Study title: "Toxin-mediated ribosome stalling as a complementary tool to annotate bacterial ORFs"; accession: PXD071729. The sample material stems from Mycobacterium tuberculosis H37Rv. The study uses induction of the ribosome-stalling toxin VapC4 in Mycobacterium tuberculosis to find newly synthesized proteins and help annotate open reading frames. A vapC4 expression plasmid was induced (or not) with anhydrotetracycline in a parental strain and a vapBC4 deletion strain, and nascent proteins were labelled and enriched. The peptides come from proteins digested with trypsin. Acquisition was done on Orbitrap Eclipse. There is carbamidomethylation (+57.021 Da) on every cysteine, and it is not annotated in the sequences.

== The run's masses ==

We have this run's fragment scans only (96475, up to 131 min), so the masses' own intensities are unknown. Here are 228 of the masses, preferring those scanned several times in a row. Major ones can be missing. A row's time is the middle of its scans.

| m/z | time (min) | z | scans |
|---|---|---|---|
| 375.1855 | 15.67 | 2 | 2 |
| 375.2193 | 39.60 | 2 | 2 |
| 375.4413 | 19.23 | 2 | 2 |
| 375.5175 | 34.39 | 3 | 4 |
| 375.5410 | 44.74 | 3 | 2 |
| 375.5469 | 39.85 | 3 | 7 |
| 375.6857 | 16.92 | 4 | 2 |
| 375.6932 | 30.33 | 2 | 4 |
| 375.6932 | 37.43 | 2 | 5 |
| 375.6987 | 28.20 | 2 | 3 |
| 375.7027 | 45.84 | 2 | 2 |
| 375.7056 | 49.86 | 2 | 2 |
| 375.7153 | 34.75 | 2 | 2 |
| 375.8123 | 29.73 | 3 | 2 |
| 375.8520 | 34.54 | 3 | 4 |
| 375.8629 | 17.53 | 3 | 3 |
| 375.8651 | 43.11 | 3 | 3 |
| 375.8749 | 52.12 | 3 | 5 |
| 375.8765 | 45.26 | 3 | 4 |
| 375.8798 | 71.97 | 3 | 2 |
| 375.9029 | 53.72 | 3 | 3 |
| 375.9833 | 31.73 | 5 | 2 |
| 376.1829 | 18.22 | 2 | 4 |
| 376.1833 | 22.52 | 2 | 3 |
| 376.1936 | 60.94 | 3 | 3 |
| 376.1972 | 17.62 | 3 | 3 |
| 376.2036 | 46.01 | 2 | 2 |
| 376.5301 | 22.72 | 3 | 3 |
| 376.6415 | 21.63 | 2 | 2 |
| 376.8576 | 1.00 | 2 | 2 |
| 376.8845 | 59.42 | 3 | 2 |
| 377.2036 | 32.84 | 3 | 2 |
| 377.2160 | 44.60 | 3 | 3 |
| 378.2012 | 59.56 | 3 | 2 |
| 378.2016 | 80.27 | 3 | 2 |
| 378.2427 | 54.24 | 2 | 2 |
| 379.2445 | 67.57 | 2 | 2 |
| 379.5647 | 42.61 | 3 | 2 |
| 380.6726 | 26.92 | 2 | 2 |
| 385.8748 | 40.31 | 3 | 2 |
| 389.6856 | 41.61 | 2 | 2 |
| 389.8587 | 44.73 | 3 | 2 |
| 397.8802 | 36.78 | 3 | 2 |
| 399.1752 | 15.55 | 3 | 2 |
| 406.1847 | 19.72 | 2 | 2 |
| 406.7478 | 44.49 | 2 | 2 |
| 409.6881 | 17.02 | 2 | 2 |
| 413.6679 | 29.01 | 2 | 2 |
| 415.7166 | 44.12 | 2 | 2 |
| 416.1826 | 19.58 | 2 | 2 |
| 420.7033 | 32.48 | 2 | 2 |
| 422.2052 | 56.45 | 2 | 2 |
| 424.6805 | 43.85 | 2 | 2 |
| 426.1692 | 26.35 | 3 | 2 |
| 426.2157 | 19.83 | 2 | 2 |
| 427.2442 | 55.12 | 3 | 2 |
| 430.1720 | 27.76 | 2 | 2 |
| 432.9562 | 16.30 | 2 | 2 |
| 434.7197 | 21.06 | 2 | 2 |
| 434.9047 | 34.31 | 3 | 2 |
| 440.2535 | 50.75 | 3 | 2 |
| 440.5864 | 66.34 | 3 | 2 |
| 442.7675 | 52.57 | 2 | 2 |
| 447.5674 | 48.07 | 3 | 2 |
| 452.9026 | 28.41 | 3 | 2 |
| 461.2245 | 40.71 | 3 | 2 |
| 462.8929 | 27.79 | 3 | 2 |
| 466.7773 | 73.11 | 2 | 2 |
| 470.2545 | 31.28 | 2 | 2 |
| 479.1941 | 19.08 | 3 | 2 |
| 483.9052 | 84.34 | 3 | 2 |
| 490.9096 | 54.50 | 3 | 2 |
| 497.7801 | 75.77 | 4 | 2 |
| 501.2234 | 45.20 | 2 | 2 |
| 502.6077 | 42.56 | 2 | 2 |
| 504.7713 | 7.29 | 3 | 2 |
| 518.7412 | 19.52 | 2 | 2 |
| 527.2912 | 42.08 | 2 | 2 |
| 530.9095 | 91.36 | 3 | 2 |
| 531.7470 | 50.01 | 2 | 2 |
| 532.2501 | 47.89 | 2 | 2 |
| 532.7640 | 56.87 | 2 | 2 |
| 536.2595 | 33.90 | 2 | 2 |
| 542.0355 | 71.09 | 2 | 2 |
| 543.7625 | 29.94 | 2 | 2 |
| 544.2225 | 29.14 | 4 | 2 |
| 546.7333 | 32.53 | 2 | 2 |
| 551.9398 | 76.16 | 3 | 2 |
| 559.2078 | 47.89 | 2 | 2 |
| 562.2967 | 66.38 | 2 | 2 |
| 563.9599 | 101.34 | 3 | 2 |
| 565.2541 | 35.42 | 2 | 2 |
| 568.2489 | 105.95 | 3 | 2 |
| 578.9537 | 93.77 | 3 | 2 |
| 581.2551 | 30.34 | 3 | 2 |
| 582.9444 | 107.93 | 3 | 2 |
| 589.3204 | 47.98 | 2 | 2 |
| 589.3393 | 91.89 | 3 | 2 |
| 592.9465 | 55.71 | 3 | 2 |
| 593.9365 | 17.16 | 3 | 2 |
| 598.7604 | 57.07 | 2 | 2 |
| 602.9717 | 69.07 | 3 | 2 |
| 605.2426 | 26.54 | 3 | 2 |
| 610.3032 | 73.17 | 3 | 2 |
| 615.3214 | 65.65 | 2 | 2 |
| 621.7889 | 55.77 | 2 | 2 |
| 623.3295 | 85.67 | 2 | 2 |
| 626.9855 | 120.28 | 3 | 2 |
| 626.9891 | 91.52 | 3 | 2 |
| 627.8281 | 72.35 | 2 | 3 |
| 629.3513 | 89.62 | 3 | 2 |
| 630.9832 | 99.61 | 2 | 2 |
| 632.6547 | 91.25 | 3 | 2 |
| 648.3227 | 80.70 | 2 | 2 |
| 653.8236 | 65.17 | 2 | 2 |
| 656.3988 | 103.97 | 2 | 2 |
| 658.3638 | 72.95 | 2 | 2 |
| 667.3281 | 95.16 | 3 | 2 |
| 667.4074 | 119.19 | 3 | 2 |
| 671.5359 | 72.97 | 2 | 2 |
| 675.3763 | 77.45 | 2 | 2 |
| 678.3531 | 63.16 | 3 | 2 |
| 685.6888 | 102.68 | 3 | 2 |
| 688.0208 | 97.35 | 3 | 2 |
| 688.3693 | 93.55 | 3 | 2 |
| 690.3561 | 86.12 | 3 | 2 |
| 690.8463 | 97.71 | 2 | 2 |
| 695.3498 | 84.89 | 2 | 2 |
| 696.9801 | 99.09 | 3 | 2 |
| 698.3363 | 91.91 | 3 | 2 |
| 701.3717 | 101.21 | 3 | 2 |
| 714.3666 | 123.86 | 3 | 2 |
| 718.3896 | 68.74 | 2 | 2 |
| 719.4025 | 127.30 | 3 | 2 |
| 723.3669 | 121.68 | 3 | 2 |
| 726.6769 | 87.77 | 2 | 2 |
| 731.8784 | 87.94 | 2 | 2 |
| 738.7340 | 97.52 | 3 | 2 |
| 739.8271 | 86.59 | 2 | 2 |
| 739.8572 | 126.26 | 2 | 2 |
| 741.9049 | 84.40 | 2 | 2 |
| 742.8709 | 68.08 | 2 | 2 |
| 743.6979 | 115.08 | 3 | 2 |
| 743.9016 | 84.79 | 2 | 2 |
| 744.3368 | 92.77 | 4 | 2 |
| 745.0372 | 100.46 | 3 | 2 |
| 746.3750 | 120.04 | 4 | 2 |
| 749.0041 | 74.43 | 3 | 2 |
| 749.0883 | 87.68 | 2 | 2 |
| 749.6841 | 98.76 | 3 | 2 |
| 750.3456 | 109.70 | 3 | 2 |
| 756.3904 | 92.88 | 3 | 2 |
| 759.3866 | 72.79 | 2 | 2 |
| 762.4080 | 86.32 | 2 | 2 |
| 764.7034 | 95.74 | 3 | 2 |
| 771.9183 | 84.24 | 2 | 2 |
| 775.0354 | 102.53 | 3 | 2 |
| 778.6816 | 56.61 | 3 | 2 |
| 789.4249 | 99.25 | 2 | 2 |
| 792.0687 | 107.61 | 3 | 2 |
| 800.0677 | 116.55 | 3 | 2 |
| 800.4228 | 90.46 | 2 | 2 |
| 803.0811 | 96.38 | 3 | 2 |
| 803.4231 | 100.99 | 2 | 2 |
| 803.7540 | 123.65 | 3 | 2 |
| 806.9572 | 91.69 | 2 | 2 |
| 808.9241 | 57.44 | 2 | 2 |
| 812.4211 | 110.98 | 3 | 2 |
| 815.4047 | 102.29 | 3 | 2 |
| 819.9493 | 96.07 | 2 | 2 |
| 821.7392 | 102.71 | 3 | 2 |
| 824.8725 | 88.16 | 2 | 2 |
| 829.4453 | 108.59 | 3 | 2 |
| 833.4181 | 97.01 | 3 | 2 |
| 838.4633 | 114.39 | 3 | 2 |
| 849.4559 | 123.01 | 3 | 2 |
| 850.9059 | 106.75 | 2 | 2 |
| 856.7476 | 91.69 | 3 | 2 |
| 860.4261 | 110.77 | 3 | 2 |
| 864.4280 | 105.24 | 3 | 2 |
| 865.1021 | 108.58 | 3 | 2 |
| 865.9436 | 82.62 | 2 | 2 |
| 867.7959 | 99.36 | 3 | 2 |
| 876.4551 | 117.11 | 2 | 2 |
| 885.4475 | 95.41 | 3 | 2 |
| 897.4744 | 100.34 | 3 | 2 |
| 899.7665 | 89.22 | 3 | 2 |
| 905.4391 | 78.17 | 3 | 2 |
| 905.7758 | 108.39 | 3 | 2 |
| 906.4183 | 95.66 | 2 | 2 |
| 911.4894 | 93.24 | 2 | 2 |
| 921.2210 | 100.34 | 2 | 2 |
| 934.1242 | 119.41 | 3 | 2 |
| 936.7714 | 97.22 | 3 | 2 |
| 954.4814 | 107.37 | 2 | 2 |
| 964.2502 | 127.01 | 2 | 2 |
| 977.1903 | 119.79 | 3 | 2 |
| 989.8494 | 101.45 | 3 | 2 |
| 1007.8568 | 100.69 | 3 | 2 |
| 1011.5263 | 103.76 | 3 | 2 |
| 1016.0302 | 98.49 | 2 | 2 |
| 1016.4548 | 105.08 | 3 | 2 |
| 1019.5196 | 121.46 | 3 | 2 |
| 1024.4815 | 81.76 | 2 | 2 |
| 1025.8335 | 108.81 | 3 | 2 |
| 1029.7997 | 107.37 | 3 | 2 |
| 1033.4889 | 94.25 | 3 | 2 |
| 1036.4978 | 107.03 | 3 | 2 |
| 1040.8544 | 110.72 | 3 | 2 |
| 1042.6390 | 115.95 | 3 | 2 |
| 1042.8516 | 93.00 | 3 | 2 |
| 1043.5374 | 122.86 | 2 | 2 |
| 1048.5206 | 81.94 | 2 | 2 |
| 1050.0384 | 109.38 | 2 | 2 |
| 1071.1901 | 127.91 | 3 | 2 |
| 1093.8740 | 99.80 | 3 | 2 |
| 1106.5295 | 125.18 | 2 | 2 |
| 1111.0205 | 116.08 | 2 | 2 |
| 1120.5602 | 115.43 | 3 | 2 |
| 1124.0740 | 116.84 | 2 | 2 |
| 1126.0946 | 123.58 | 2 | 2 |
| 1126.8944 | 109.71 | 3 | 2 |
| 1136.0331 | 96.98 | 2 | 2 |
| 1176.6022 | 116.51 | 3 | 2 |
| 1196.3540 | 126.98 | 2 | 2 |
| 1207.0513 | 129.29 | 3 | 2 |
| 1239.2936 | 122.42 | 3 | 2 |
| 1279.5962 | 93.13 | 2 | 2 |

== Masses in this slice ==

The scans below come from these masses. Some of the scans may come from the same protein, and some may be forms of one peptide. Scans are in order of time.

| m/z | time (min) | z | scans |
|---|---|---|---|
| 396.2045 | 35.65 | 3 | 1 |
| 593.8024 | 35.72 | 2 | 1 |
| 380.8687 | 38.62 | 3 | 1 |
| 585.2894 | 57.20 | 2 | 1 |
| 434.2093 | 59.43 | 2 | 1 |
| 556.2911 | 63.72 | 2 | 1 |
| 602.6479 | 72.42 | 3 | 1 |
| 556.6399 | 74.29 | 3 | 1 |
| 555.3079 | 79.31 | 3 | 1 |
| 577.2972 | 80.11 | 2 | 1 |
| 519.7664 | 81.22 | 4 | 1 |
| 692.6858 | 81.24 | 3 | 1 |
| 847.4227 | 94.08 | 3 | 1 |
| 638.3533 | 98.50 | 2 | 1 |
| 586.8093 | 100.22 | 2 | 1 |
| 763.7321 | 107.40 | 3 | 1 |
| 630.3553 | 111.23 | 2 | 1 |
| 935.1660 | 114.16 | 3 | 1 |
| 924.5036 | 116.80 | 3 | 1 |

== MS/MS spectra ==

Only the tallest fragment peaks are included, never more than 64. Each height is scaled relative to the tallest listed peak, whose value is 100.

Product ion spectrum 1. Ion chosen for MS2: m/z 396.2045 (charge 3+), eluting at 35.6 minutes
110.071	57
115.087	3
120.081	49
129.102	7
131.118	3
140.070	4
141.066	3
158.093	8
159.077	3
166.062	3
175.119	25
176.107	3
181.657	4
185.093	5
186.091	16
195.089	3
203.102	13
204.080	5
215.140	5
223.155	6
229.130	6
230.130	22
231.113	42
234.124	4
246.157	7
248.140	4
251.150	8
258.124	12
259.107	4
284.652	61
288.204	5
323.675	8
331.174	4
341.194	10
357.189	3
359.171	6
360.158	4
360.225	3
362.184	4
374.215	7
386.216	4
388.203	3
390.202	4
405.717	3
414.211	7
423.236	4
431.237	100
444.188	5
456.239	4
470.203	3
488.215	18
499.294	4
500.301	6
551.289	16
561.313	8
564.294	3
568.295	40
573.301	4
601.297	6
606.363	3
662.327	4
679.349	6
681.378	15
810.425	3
Sequence: QFTELHGQAR
ID confidence: secure
Ions assigned:
y4+ 431.24
y5++ 284.65
H immonium 110.07
F immonium 120.08
y5+ 568.30
y1+ 175.12
b4-H2O+ 488.22
y6+ 681.38
b2-H2O+ 258.12
y6++ 341.19
y1-NH3+ 158.09
LH internal 251.15
y2+ 246.16
y3+ 374.22
y4-NH3+ 414.21
y2-NH3+ 229.13
b3-H2O+ 359.17
b5-H2O+ 601.30
LH-CO internal 223.16
b3-NH3+ 360.16
y8++ 456.24
a2+ 248.14
b2-NH3+ 259.11
precursor-H2O+++ 390.20
y7++ 405.72
HG internal 195.09
y3-NH3+ 357.19
y7+ 810.43

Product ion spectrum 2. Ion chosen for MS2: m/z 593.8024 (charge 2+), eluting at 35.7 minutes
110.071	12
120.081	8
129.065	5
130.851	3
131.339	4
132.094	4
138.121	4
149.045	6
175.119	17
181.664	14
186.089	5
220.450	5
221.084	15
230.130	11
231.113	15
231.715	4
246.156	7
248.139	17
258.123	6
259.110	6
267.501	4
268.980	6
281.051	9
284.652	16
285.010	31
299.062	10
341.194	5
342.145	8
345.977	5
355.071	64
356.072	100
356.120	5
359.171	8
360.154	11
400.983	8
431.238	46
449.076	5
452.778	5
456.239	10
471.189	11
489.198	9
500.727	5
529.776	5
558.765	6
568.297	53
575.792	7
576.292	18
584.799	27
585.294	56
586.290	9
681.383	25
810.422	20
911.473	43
The same neutral mass as scan 1, at another charge and at about the same time. Recurring here: scan 1's y2+, y4+, y5+, y5++, y6+, y6++, y7+ and y8++.
Sequence: QFTELHGQAR
ID confidence: secure
Ions assigned:
precursor-NH3++ 585.29
y5+ 568.30
y4+ 431.24
y8+ 911.47
precursor-H2O++ 584.80
y6+ 681.38
y7+ 810.42
y1+ 175.12
a2+ 248.14
y5++ 284.65
H immonium 110.07
b3-NH3+ 360.15
y8++ 456.24
b4-NH3+ 489.20
F immonium 120.08
b3-H2O+ 359.17
y2+ 246.16
b2-H2O+ 258.12
b2-NH3+ 259.11
y9++ 529.78
y6++ 341.19
GQ internal 186.09

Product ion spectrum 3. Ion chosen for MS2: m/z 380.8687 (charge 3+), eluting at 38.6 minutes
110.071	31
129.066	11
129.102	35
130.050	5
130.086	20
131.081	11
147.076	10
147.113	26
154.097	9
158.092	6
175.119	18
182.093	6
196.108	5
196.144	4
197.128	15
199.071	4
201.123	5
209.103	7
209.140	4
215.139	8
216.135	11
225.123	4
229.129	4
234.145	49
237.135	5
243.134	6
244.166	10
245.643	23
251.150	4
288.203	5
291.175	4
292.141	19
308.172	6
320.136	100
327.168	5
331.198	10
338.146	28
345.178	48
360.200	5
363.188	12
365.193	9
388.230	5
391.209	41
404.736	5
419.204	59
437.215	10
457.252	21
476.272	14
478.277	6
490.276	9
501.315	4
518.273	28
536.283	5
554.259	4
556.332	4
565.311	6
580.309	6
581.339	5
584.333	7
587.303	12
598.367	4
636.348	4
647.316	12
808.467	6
Sequence: EAHVVELESK
ID confidence: secure
Ions assigned:
b3-H2O+ 320.14
b4-H2O+ 419.20
y2+ 234.15
y3-H2O+ 345.18
y1-H2O+ 129.10
H immonium 110.07
b3+ 338.15
b5-H2O+ 518.27
y1+ 147.11
y1-NH3+ 130.09
y4+ 476.27
y5-H2O+ 587.30
y3+ 363.19
b6-H2O+ 647.32
y2-H2O+ 216.14
b4+ 437.22
EL-CO internal 215.14
AH internal 209.10
AHV internal 308.17
EL internal 243.13
HV internal 237.14
b5+ 536.28
HV-CO internal 209.14
EL-H2O internal 225.12

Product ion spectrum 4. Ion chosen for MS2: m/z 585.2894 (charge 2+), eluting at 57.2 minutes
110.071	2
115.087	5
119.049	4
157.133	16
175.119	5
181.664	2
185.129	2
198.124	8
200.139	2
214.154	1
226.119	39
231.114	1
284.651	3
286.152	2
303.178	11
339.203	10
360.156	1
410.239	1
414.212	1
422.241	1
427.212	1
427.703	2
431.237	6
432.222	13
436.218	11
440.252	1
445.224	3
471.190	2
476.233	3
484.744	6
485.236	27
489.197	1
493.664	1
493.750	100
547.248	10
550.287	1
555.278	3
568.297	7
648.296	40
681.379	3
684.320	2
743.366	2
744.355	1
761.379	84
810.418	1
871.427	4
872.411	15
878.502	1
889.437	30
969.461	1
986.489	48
Against scan 2, the neutral mass is about 17.03 Da lighter. The peaks in common include scan 2's y1+, y4+, y5+, y5++, y6+ and y7+.
Sequence: (-17.03)-QFTELHGQAR
ID confidence: probable
Ions assigned:
y5+ 568.30
y4+ 431.24
y1+ 175.12
y6+ 681.38
y5++ 284.65
b4-H2O+ 471.19
H immonium 110.07
b3+ 360.16
b4+ 489.20
y7+ 810.42
y4-NH3+ 414.21
a2+ 231.11
Likely also present: ALPQLTDEQR (2+, m/z 585.81): b2+ 185.13, y2+ 303.18, b4+ 410.24, y3+ 432.22, y4+ 547.25, y5+ 648.30, y6+ 761.38, y7+ 889.44, y8+ 986.49

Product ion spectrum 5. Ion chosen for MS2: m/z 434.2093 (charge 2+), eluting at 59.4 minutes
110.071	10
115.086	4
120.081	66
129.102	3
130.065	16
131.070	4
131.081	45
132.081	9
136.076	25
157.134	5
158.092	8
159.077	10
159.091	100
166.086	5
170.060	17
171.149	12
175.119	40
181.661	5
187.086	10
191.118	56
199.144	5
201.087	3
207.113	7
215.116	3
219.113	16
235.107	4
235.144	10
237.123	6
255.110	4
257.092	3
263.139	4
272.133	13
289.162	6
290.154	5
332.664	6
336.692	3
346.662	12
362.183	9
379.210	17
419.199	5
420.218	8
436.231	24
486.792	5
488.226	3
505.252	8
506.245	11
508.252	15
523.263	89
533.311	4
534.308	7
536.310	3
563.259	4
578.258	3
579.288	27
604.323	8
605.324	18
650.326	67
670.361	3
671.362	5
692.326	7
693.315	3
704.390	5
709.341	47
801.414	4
Sequence: SAWSFNR
ID confidence: secure
Ions assigned:
W immonium 159.09
y4+ 523.26
F immonium 120.08
y5+ 709.34
a2+ 131.08
y1+ 175.12
y3+ 436.23
y2-NH3+ 272.13
y5-NH3++ 346.66
b2+ 159.08
y4-H2O+ 505.25
y1-NH3+ 158.09
SF-CO internal 207.11
y2+ 289.16
y3-NH3+ 419.20
SF internal 235.11
Likely also present: AFAAEFGR (2+, m/z 434.72): b2+ 219.11, y3+ 379.21, y4+ 508.25, y5+ 579.29, y6+ 650.33

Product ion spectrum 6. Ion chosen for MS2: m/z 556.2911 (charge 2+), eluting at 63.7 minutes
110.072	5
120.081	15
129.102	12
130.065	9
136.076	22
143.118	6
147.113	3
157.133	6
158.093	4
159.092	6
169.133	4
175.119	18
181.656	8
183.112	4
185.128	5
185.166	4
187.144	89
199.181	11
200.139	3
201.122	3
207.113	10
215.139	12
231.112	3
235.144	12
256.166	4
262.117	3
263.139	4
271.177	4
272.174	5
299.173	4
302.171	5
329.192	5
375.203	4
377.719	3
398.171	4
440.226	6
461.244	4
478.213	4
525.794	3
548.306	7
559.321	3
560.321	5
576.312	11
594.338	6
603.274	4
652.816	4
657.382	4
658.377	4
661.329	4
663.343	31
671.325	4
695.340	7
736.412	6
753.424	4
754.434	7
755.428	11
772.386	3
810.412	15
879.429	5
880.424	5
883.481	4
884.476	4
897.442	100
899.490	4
Sequence: TISFSSSNLR
ID confidence: secure
Ions assigned:
y8+ 897.44
a2+ 187.14
y6+ 663.34
y1+ 175.12
y7+ 810.41
F immonium 120.08
b2+ 215.14
y5+ 576.31
y8-H2O++ 440.23
b3+ 302.17
y8-NH3+ 880.42
y8-H2O+ 879.43
y2-NH3+ 271.18
y1-NH3+ 158.09
IS-H2O internal 183.11
IS internal 201.12

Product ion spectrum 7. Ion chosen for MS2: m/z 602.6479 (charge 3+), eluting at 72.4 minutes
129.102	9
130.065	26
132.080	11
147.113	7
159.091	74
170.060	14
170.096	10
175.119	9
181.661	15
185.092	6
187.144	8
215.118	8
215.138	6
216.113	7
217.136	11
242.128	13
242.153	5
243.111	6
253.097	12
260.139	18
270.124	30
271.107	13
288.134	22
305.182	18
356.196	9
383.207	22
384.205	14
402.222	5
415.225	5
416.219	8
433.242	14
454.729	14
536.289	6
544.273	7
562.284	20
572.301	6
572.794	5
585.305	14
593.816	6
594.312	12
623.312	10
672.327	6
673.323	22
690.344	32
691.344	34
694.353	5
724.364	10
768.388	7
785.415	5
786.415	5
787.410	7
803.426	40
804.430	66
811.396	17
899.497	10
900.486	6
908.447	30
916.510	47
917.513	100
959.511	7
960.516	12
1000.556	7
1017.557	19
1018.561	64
Sequence: LDKLPETTPSTSVFDR
ID confidence: probable
Ions assigned:
y8+ 908.45
y7+ 811.40
y8++ 454.73
y5+ 623.31
y6+ 724.36
y1+ 175.12
y4+ 536.29

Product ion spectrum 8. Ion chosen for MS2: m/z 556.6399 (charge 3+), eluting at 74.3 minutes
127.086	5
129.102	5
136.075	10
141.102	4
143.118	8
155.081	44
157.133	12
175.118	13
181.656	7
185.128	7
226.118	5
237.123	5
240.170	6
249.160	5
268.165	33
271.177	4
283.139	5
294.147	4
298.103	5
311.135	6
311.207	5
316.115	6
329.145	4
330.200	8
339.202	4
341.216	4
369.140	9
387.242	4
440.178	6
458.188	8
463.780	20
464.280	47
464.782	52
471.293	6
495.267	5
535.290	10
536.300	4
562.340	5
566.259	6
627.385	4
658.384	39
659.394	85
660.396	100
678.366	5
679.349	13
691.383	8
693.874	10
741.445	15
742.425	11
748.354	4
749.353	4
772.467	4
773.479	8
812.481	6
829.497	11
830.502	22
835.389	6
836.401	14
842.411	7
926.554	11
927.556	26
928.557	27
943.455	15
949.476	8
Sequence: LAQPQGAW(+3.99)APFRPPK
ID confidence: outside chance
Ions assigned:
y6+ 741.45
a2+ 157.13
b2+ 185.13
y7+ 812.48
y12++ 678.37
y4++ 249.16
y1-H2O+ 129.10
y13+++ 495.27
y3+ 341.22

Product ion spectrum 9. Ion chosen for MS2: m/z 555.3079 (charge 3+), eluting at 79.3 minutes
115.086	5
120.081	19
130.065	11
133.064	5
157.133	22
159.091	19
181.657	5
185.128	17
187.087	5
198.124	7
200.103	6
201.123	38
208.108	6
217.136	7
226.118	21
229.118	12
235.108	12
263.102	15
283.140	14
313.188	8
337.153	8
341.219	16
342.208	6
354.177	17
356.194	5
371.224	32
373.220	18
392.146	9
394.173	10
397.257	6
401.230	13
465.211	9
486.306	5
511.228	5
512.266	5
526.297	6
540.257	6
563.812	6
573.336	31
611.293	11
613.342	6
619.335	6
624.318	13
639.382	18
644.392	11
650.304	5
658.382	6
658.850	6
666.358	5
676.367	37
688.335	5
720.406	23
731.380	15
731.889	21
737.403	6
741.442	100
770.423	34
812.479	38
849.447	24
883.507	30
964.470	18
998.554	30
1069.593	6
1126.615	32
Sequence: LAQPQGAWAPFRPPK
ID confidence: secure
Ions assigned:
y6+ 741.44
y7+ 812.48
y12++ 676.37
y10+ 1126.62
y6++ 371.22
y8+ 998.55
a2+ 157.13
y13-NH3++ 731.89
QP internal 226.12
W immonium 159.09
F immonium 120.08
QPQ internal 354.18
b2+ 185.13
y3+ 341.22
PQG internal 283.14
PFR internal 401.23
PQGAWA internal 611.29
y5+ 644.39
b3+ 313.19
QP-CO internal 198.12
y10++ 563.81
y9+ 1069.59
AQ internal 200.10
PQGAW internal 540.26
b7+ 666.36
Likely also present: FDEFSLPTR (2+, m/z 556.28): b2+ 263.10, y3+ 373.22, b3+ 392.15, y4+ 486.31, y5+ 573.34, y6+ 720.41, y7+ 849.45, y8+ 964.47

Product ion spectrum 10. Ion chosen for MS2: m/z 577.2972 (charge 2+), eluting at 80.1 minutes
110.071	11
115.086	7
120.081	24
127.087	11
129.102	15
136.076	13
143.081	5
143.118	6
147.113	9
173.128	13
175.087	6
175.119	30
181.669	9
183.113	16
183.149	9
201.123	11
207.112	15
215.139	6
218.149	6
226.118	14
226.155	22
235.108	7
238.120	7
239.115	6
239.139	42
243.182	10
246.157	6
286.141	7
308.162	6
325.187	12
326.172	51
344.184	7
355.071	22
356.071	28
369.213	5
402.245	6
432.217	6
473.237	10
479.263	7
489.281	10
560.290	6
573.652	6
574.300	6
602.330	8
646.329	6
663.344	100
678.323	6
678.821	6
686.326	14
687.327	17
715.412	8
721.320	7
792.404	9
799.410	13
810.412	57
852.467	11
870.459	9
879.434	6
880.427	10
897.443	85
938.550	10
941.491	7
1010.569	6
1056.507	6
Against scan 6, this peptide measures about 42.01 Da heavier. Shared peaks include that scan's y1+, y6+, y7+ and y8+. Shifted by that mass: that scan's b3+ to 344.18.
Sequence: (+42.01)-TISFSSSNLR
ID confidence: secure
Ions assigned:
y6+ 663.34
y8+ 897.44
y7+ 810.41
b3-H2O+ 326.17
b2-H2O+ 239.14
y1+ 175.12
F immonium 120.08
IS-H2O internal 183.11
SF-CO internal 207.11
IS-CO internal 173.13
IS internal 201.12
b4-H2O+ 473.24
y8-NH3+ 880.43
y4+ 489.28
y7-H2O+ 792.40
SF internal 235.11
b3+ 344.18
y8-H2O+ 879.43
y3+ 402.25

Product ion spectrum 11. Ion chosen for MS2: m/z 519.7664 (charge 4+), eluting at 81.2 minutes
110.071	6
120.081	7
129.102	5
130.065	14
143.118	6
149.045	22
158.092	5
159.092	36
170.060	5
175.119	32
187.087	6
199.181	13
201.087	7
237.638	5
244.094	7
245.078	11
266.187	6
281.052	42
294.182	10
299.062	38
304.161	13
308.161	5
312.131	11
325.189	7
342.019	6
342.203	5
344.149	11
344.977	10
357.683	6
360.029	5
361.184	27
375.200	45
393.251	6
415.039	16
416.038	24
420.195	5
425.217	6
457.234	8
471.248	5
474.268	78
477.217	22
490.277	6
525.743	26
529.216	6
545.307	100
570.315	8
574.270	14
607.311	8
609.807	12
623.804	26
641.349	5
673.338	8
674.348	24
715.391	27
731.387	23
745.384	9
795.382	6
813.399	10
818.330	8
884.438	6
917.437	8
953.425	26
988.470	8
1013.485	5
Sequence: SSHIGYGHNPPVVWAIADR
ID confidence: secure
Ions assigned:
y5+ 545.31
y4+ 474.27
W immonium 159.09
y1+ 175.12
y3+ 361.18
b10++ 525.74
b9+ 953.43
b12++ 623.80
y6+ 731.39
b9++ 477.22
b11++ 574.27
b3+ 312.13
PPV internal 294.18
b13++ 673.34
b4+ 425.22
PPVV internal 393.25
H immonium 110.07
y6-NH3++ 357.68
y4++ 237.64
y1-NH3+ 158.09
b8++ 420.20
Likely also present: LLDEVAGDAEAVAER (3+, m/z 519.93): y2+ 304.16, b3+ 342.20, y3+ 375.20, b4+ 471.25, b5+ 570.32, b6+ 641.35, y6+ 674.35, y7+ 745.38, b8+ 813.40, b9+ 884.44, y9+ 917.44, y10+ 988.47, b10+ 1013.49

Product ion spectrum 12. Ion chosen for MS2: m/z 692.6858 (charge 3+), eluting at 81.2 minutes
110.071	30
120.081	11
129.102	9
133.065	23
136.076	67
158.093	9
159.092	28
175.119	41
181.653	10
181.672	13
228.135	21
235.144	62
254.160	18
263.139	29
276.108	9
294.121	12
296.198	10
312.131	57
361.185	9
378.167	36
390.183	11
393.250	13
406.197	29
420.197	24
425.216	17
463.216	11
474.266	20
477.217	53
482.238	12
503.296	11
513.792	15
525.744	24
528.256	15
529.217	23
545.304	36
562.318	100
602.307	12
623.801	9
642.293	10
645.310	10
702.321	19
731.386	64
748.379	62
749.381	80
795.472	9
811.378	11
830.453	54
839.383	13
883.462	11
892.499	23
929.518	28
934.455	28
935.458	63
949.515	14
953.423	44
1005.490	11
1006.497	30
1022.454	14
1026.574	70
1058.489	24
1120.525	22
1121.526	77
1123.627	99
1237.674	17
Same neutral mass as scan 11, in a different charge state and at about the same time. Shared peaks include that scan's b9++, b10++, b12++, y1+, y3+, y4+, y5+ and y6+.
Sequence: SSHIGYGHNPPVVWAIADR
ID confidence: secure
Ions assigned:
y10++ 562.32
y10+ 1123.63
y9+ 1026.57
Y immonium 136.08
y6+ 731.39
b3+ 312.13
y7+ 830.45
b9++ 477.22
b9+ 953.42
y1+ 175.12
y5+ 545.30
H immonium 110.07
W immonium 159.09
y8+ 929.52
b8++ 420.20
b10++ 525.74
y4+ 474.27
b7+ 702.32
b4+ 425.22
y11+ 1237.67
y9++ 513.79
b8+ 839.38
PPVV internal 393.25
b5+ 482.24
b3-H2O+ 294.12
PVV internal 296.20
b12++ 623.80
y3+ 361.19
y1-NH3+ 158.09
Likely also present: YVDAWGGMIQSR (2+, m/z 691.83): b2+ 263.14, b3+ 378.17, y4+ 503.30, y7+ 748.38, y8+ 934.46, y9+ 1005.49, y10+ 1120.53

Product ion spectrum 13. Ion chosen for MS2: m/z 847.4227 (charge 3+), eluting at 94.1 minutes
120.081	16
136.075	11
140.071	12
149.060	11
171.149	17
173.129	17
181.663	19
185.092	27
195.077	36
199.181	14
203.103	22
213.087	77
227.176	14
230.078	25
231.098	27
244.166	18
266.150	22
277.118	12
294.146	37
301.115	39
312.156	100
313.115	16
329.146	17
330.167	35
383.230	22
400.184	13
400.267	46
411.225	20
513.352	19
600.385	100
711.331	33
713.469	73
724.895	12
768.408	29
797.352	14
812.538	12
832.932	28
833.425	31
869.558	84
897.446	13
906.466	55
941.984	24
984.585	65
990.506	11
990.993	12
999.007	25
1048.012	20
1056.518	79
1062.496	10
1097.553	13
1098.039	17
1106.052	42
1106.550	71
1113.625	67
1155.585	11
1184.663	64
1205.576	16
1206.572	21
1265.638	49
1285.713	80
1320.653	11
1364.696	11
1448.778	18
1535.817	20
Sequence: ETVVDNAFESYTAEDGVISIRPK
ID confidence: secure
Ions assigned:
b3-H2O+ 312.16
y5+ 600.39
y8+ 869.56
y12+ 1285.71
y19++ 1056.52
b2-H2O+ 213.09
y6+ 713.47
y20++ iso1 1106.55
y10+ 1113.63
y9+ 984.59
y11+ 1184.66
y16++ 906.47
y3+ 400.27
y20++ 1106.05
DNA internal 301.12
b3+ 330.17
b7-H2O+ 711.33
y14++ 768.41
y15++ 832.93
b2+ 231.10
DN internal 230.08
y18++ 999.01
y17++ 941.98
a2+ 203.10
y14+ 1535.82
y19-NH3++ 1048.01
b4-H2O+ 411.23
y4+ 513.35
y13+ 1448.78
y2+ 244.17
VDN internal 329.15
F immonium 120.08
VDNA internal 400.18
y13++ 724.90
FE internal 277.12
y7+ 812.54
Y immonium 136.08
y21++ 1155.59

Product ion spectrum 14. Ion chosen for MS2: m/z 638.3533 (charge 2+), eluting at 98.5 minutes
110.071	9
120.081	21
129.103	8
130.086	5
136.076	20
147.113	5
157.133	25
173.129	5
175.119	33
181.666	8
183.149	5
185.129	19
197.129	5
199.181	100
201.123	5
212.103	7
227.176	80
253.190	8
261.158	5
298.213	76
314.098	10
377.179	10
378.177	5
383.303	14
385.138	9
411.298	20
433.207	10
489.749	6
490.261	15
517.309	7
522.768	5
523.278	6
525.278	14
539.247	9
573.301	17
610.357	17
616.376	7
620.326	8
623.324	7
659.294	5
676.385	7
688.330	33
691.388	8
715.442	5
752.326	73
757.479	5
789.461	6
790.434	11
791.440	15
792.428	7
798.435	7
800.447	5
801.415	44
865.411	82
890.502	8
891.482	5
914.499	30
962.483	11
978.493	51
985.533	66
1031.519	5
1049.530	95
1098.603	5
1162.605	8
Sequence: LLALIDM(+15.99)LSDR
ID confidence: secure
Ions assigned:
a2+ 199.18
y9+ 1049.53
y7+ 865.41
b2+ 227.18
b3+ 298.21
y6+ 752.33
y9-CH4SO+ 985.53
y8+ 978.49
y7-CH4SO+ 801.42
y6-CH4SO+ 688.33
y1+ 175.12
y8-CH4SO+ 914.50
LA-CO internal 157.13
b4+ 411.30
LA internal 185.13
y10-NH3++ 573.30
y4+ 490.26
a4+ 383.30
y3+ 377.18
y7++ 433.21
y10+ 1162.61
y8++ 489.75
LS internal 201.12
LS-CO internal 173.13
y9-H2O+ 1031.52
Likely also present: RHDTLPPIAQAVVVAATR (3+, m/z 639.03): y5+ 517.31, y6+ 616.38, b5+ 623.32, y7+ 715.44

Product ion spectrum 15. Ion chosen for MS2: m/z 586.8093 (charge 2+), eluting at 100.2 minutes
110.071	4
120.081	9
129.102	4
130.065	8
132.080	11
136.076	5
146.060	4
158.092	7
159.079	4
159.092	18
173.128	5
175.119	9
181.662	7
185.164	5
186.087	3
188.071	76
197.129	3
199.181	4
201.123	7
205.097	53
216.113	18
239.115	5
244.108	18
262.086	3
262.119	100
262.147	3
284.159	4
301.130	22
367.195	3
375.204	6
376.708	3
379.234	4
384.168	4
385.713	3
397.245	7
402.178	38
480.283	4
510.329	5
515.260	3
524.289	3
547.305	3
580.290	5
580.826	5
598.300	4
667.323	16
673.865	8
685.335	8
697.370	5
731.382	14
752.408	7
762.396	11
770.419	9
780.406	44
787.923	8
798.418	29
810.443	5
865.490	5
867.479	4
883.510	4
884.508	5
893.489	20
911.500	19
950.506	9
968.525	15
Sequence: YHTPVSLIGW
ID confidence: secure
Ions assigned:
y2+ 262.12
y1+ 205.10
b7-H2O+ 780.41
b3+ 402.18
b7+ 798.42
b2+ 301.13
b8-H2O+ 893.49
b8+ 911.50
W immonium 159.09
y2-H2O+ 244.11
b6-H2O+ 667.32
b9+ 968.53
b9-H2O+ 950.51
a7+ 770.42
b6+ 685.34
SL internal 201.12
PVSL internal 397.25
y3+ 375.20
b5-H2O+ 580.29
Y immonium 136.08
PVSLI internal 510.33
SL-CO internal 173.13
HT internal 239.12
H immonium 110.07
b3-H2O+ 384.17
a8+ 883.51
b5+ 598.30
PVS internal 284.16
PV internal 197.13

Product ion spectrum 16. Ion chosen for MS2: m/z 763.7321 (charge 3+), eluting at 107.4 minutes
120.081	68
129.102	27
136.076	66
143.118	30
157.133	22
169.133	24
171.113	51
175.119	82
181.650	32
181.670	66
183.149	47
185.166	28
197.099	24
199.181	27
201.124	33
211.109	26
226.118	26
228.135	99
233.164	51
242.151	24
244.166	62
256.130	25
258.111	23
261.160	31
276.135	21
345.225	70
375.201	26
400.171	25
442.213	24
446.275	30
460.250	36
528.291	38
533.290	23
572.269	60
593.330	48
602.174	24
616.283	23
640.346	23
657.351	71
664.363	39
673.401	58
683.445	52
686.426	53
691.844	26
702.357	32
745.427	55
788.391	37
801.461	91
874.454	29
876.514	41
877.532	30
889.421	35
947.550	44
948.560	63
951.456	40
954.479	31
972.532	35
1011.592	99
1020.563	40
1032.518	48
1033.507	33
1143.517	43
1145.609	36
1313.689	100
Sequence: FIGEPASWLEM(+15.99)PIQAGVGITR selected as M+1
ID confidence: favoured
Other contenders: FIGEPASW(+15.99)LEMPIQAGVGITR selected as M+1 - outside chance
These differ only in where the modification sits.
Ions assigned for the leading candidate:
y10+ 1011.59
y8+ 801.46
y1+ 175.12
F immonium 120.08
y7+ 673.40
a2+ 233.16
b7+ 702.36
b2+ 261.16
y4+ 446.28

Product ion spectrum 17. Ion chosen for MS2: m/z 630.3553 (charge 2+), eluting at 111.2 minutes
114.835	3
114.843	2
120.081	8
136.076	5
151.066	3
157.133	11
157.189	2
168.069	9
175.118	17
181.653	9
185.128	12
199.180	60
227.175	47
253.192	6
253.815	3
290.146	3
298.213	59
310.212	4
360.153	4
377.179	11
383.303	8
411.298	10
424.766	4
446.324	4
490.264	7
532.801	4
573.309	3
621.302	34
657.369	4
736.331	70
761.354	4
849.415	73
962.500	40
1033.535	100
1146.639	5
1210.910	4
Compared with scan 14, the neutral mass is about 16.00 Da lighter. Shared peaks include scan 14's b2+, b3+, b4+, y1+, y3+ and y4+. Shifted by that mass: scan 14's y6+ to 736.33, y7+ to 849.42, y8+ to 962.50, y9+ to 1033.54.
Sequence: LLALIDMLSDR
ID confidence: secure
Ions assigned:
y9+ 1033.54
y7+ 849.42
y6+ 736.33
a2+ 199.18
b3+ 298.21
b2+ 227.18
y8+ 962.50
y5+ 621.30
y1+ 175.12
LA internal 185.13
LA-CO internal 157.13
y3+ 377.18
b4+ 411.30
a4+ 383.30
y4+ 490.26
y3-NH3+ 360.15
y2+ 290.15

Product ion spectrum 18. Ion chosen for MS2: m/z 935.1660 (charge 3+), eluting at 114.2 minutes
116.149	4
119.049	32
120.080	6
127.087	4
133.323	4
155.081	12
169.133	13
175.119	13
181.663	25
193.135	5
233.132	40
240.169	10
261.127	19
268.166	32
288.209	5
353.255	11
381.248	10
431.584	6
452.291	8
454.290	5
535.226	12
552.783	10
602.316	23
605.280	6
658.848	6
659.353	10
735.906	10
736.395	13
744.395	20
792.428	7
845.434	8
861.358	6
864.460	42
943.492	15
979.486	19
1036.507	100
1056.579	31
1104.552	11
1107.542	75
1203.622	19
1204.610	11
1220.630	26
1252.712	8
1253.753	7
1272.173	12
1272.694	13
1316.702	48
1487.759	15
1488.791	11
Sequence: M(+15.99)LPAGDGHPVLVLPGLLAGDGSTW(+31.99)ILR
ID confidence: outside chance
Ions assigned:
y9+ 1036.51
y10+ 1107.54
b13+ 1316.70
y7+ 864.46
a2+ 233.13
LPG internal 268.17
y11+ 1220.63
b12++ 602.32
y14++ 744.40
b2+ 261.13
b12+ 1203.62
y8+ 979.49
y1+ 175.12
PG internal 155.08
PAGDGH internal 535.23
y25++ 1272.17
b11+ 1104.55
LPGL internal 381.25
b13++ iso1 659.35
b11++ 552.78
b13-CH4SO+ 1252.71
b16++ 792.43
b13++ 658.85
PG-CO internal 127.09

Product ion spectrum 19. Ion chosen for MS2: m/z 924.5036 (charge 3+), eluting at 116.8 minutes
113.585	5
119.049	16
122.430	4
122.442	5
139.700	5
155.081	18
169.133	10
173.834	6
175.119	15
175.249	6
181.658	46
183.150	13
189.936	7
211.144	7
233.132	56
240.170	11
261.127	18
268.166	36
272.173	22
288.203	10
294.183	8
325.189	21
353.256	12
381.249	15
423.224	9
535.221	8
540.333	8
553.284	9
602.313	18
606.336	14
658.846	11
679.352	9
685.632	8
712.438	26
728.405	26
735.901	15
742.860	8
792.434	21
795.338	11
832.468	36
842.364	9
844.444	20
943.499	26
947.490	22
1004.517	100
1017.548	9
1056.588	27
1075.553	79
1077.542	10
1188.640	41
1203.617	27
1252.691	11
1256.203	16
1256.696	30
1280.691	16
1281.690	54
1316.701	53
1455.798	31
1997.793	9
Sequence: M(+15.99)LPAGDGHPVLVLPGLLAGDGSTWILR
ID confidence: secure
Ions assigned:
y9+ 1004.52
y10+ 1075.55
a2+ 233.13
b13+ 1316.70
y11+ 1188.64
LPG internal 268.17
y7+ 832.47
y14+ 1455.80
y25++ iso1 1256.70
b12+ 1203.62
y14++ 728.41
y8+ 947.49
b16++ 792.43
b2+ 261.13
PG internal 155.08
b12++ 602.31
y25++ 1256.20
b15++ 735.90
LPGL internal 381.25
y1+ 175.12
LP-CO internal 183.15
b8+ 795.34
y2+ 288.20
y4++ 294.18
LP internal 211.14

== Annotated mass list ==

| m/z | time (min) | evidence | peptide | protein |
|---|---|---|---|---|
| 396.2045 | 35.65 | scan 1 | QFTELHGQAR | Possible transcriptional regulatory protein (O06299) |
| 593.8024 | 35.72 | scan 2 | QFTELHGQAR | Possible transcriptional regulatory protein (O06299) |
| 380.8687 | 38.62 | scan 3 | EAHVVELESK | Possible transcriptional regulatory protein (O06299) |
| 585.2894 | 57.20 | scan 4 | (-17.03)-QFTELHGQAR | Possible transcriptional regulatory protein (O06299) |
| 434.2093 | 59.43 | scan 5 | SAWSFNR | Alpha/beta hydrolase (O05294) |
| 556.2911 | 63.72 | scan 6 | TISFSSSNLR | Possible transcriptional regulatory protein (O06299) |
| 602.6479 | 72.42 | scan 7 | LDKLPETTPSTSVFDR | Possible transcriptional regulatory protein (O06299) |
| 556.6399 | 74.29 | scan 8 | LAQPQGAW(+3.99)APFRPPK (only a guess) | Alpha/beta hydrolase (O05294), if the peptide is right |
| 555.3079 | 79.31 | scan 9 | LAQPQGAWAPFRPPK | Alpha/beta hydrolase (O05294) |
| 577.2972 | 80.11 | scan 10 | (+42.01)-TISFSSSNLR | Possible transcriptional regulatory protein (O06299) |
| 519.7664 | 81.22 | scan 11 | SSHIGYGHNPPVVWAIADR | Alpha/beta hydrolase (O05294) |
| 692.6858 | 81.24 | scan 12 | SSHIGYGHNPPVVWAIADR | Alpha/beta hydrolase (O05294) |
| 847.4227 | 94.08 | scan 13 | ETVVDNAFESYTAEDGVISIRPK | Possible transcriptional regulatory protein (O06299) |
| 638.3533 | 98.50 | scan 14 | LLALIDM(+15.99)LSDR | Possible transcriptional regulatory protein (O06299) |
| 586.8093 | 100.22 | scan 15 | YHTPVSLIGW | Alpha/beta hydrolase (O05294) |
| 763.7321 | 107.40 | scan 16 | FIGEPASWLEM(+15.99)PIQAGVGITR selected as M+1 (site uncertain) | Possible transcriptional regulatory protein (O06299) |
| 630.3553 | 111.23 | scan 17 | LLALIDMLSDR | Possible transcriptional regulatory protein (O06299) |
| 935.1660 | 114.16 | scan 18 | M(+15.99)LPAGDGHPVLVLPGLLAGDGSTW(+31.99)ILR (only a guess) | Alpha/beta hydrolase (O05294), if the peptide is right |
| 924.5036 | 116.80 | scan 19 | M(+15.99)LPAGDGHPVLVLPGLLAGDGSTWILR | Alpha/beta hydrolase (O05294) |

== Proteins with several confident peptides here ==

- Scans 1, 2, 3, 4, 6, 7, 10, 13, 14, 16 and 17: 7 peptides of Possible transcriptional regulatory protein (Rv0348, O06299). These scans cover residues 2-11, 23-38, 45-54, 59-68, 125-156 and 194-216 of its 217 residues.
- Scans 5, 9, 11, 12, 15 and 19: 5 peptides of Alpha/beta hydrolase (Rv1192, O05294). These scans cover residues 44-70, 110-119, 157-163 and 218-251 of its 275 residues. Scans 8 and 18 may belong here too.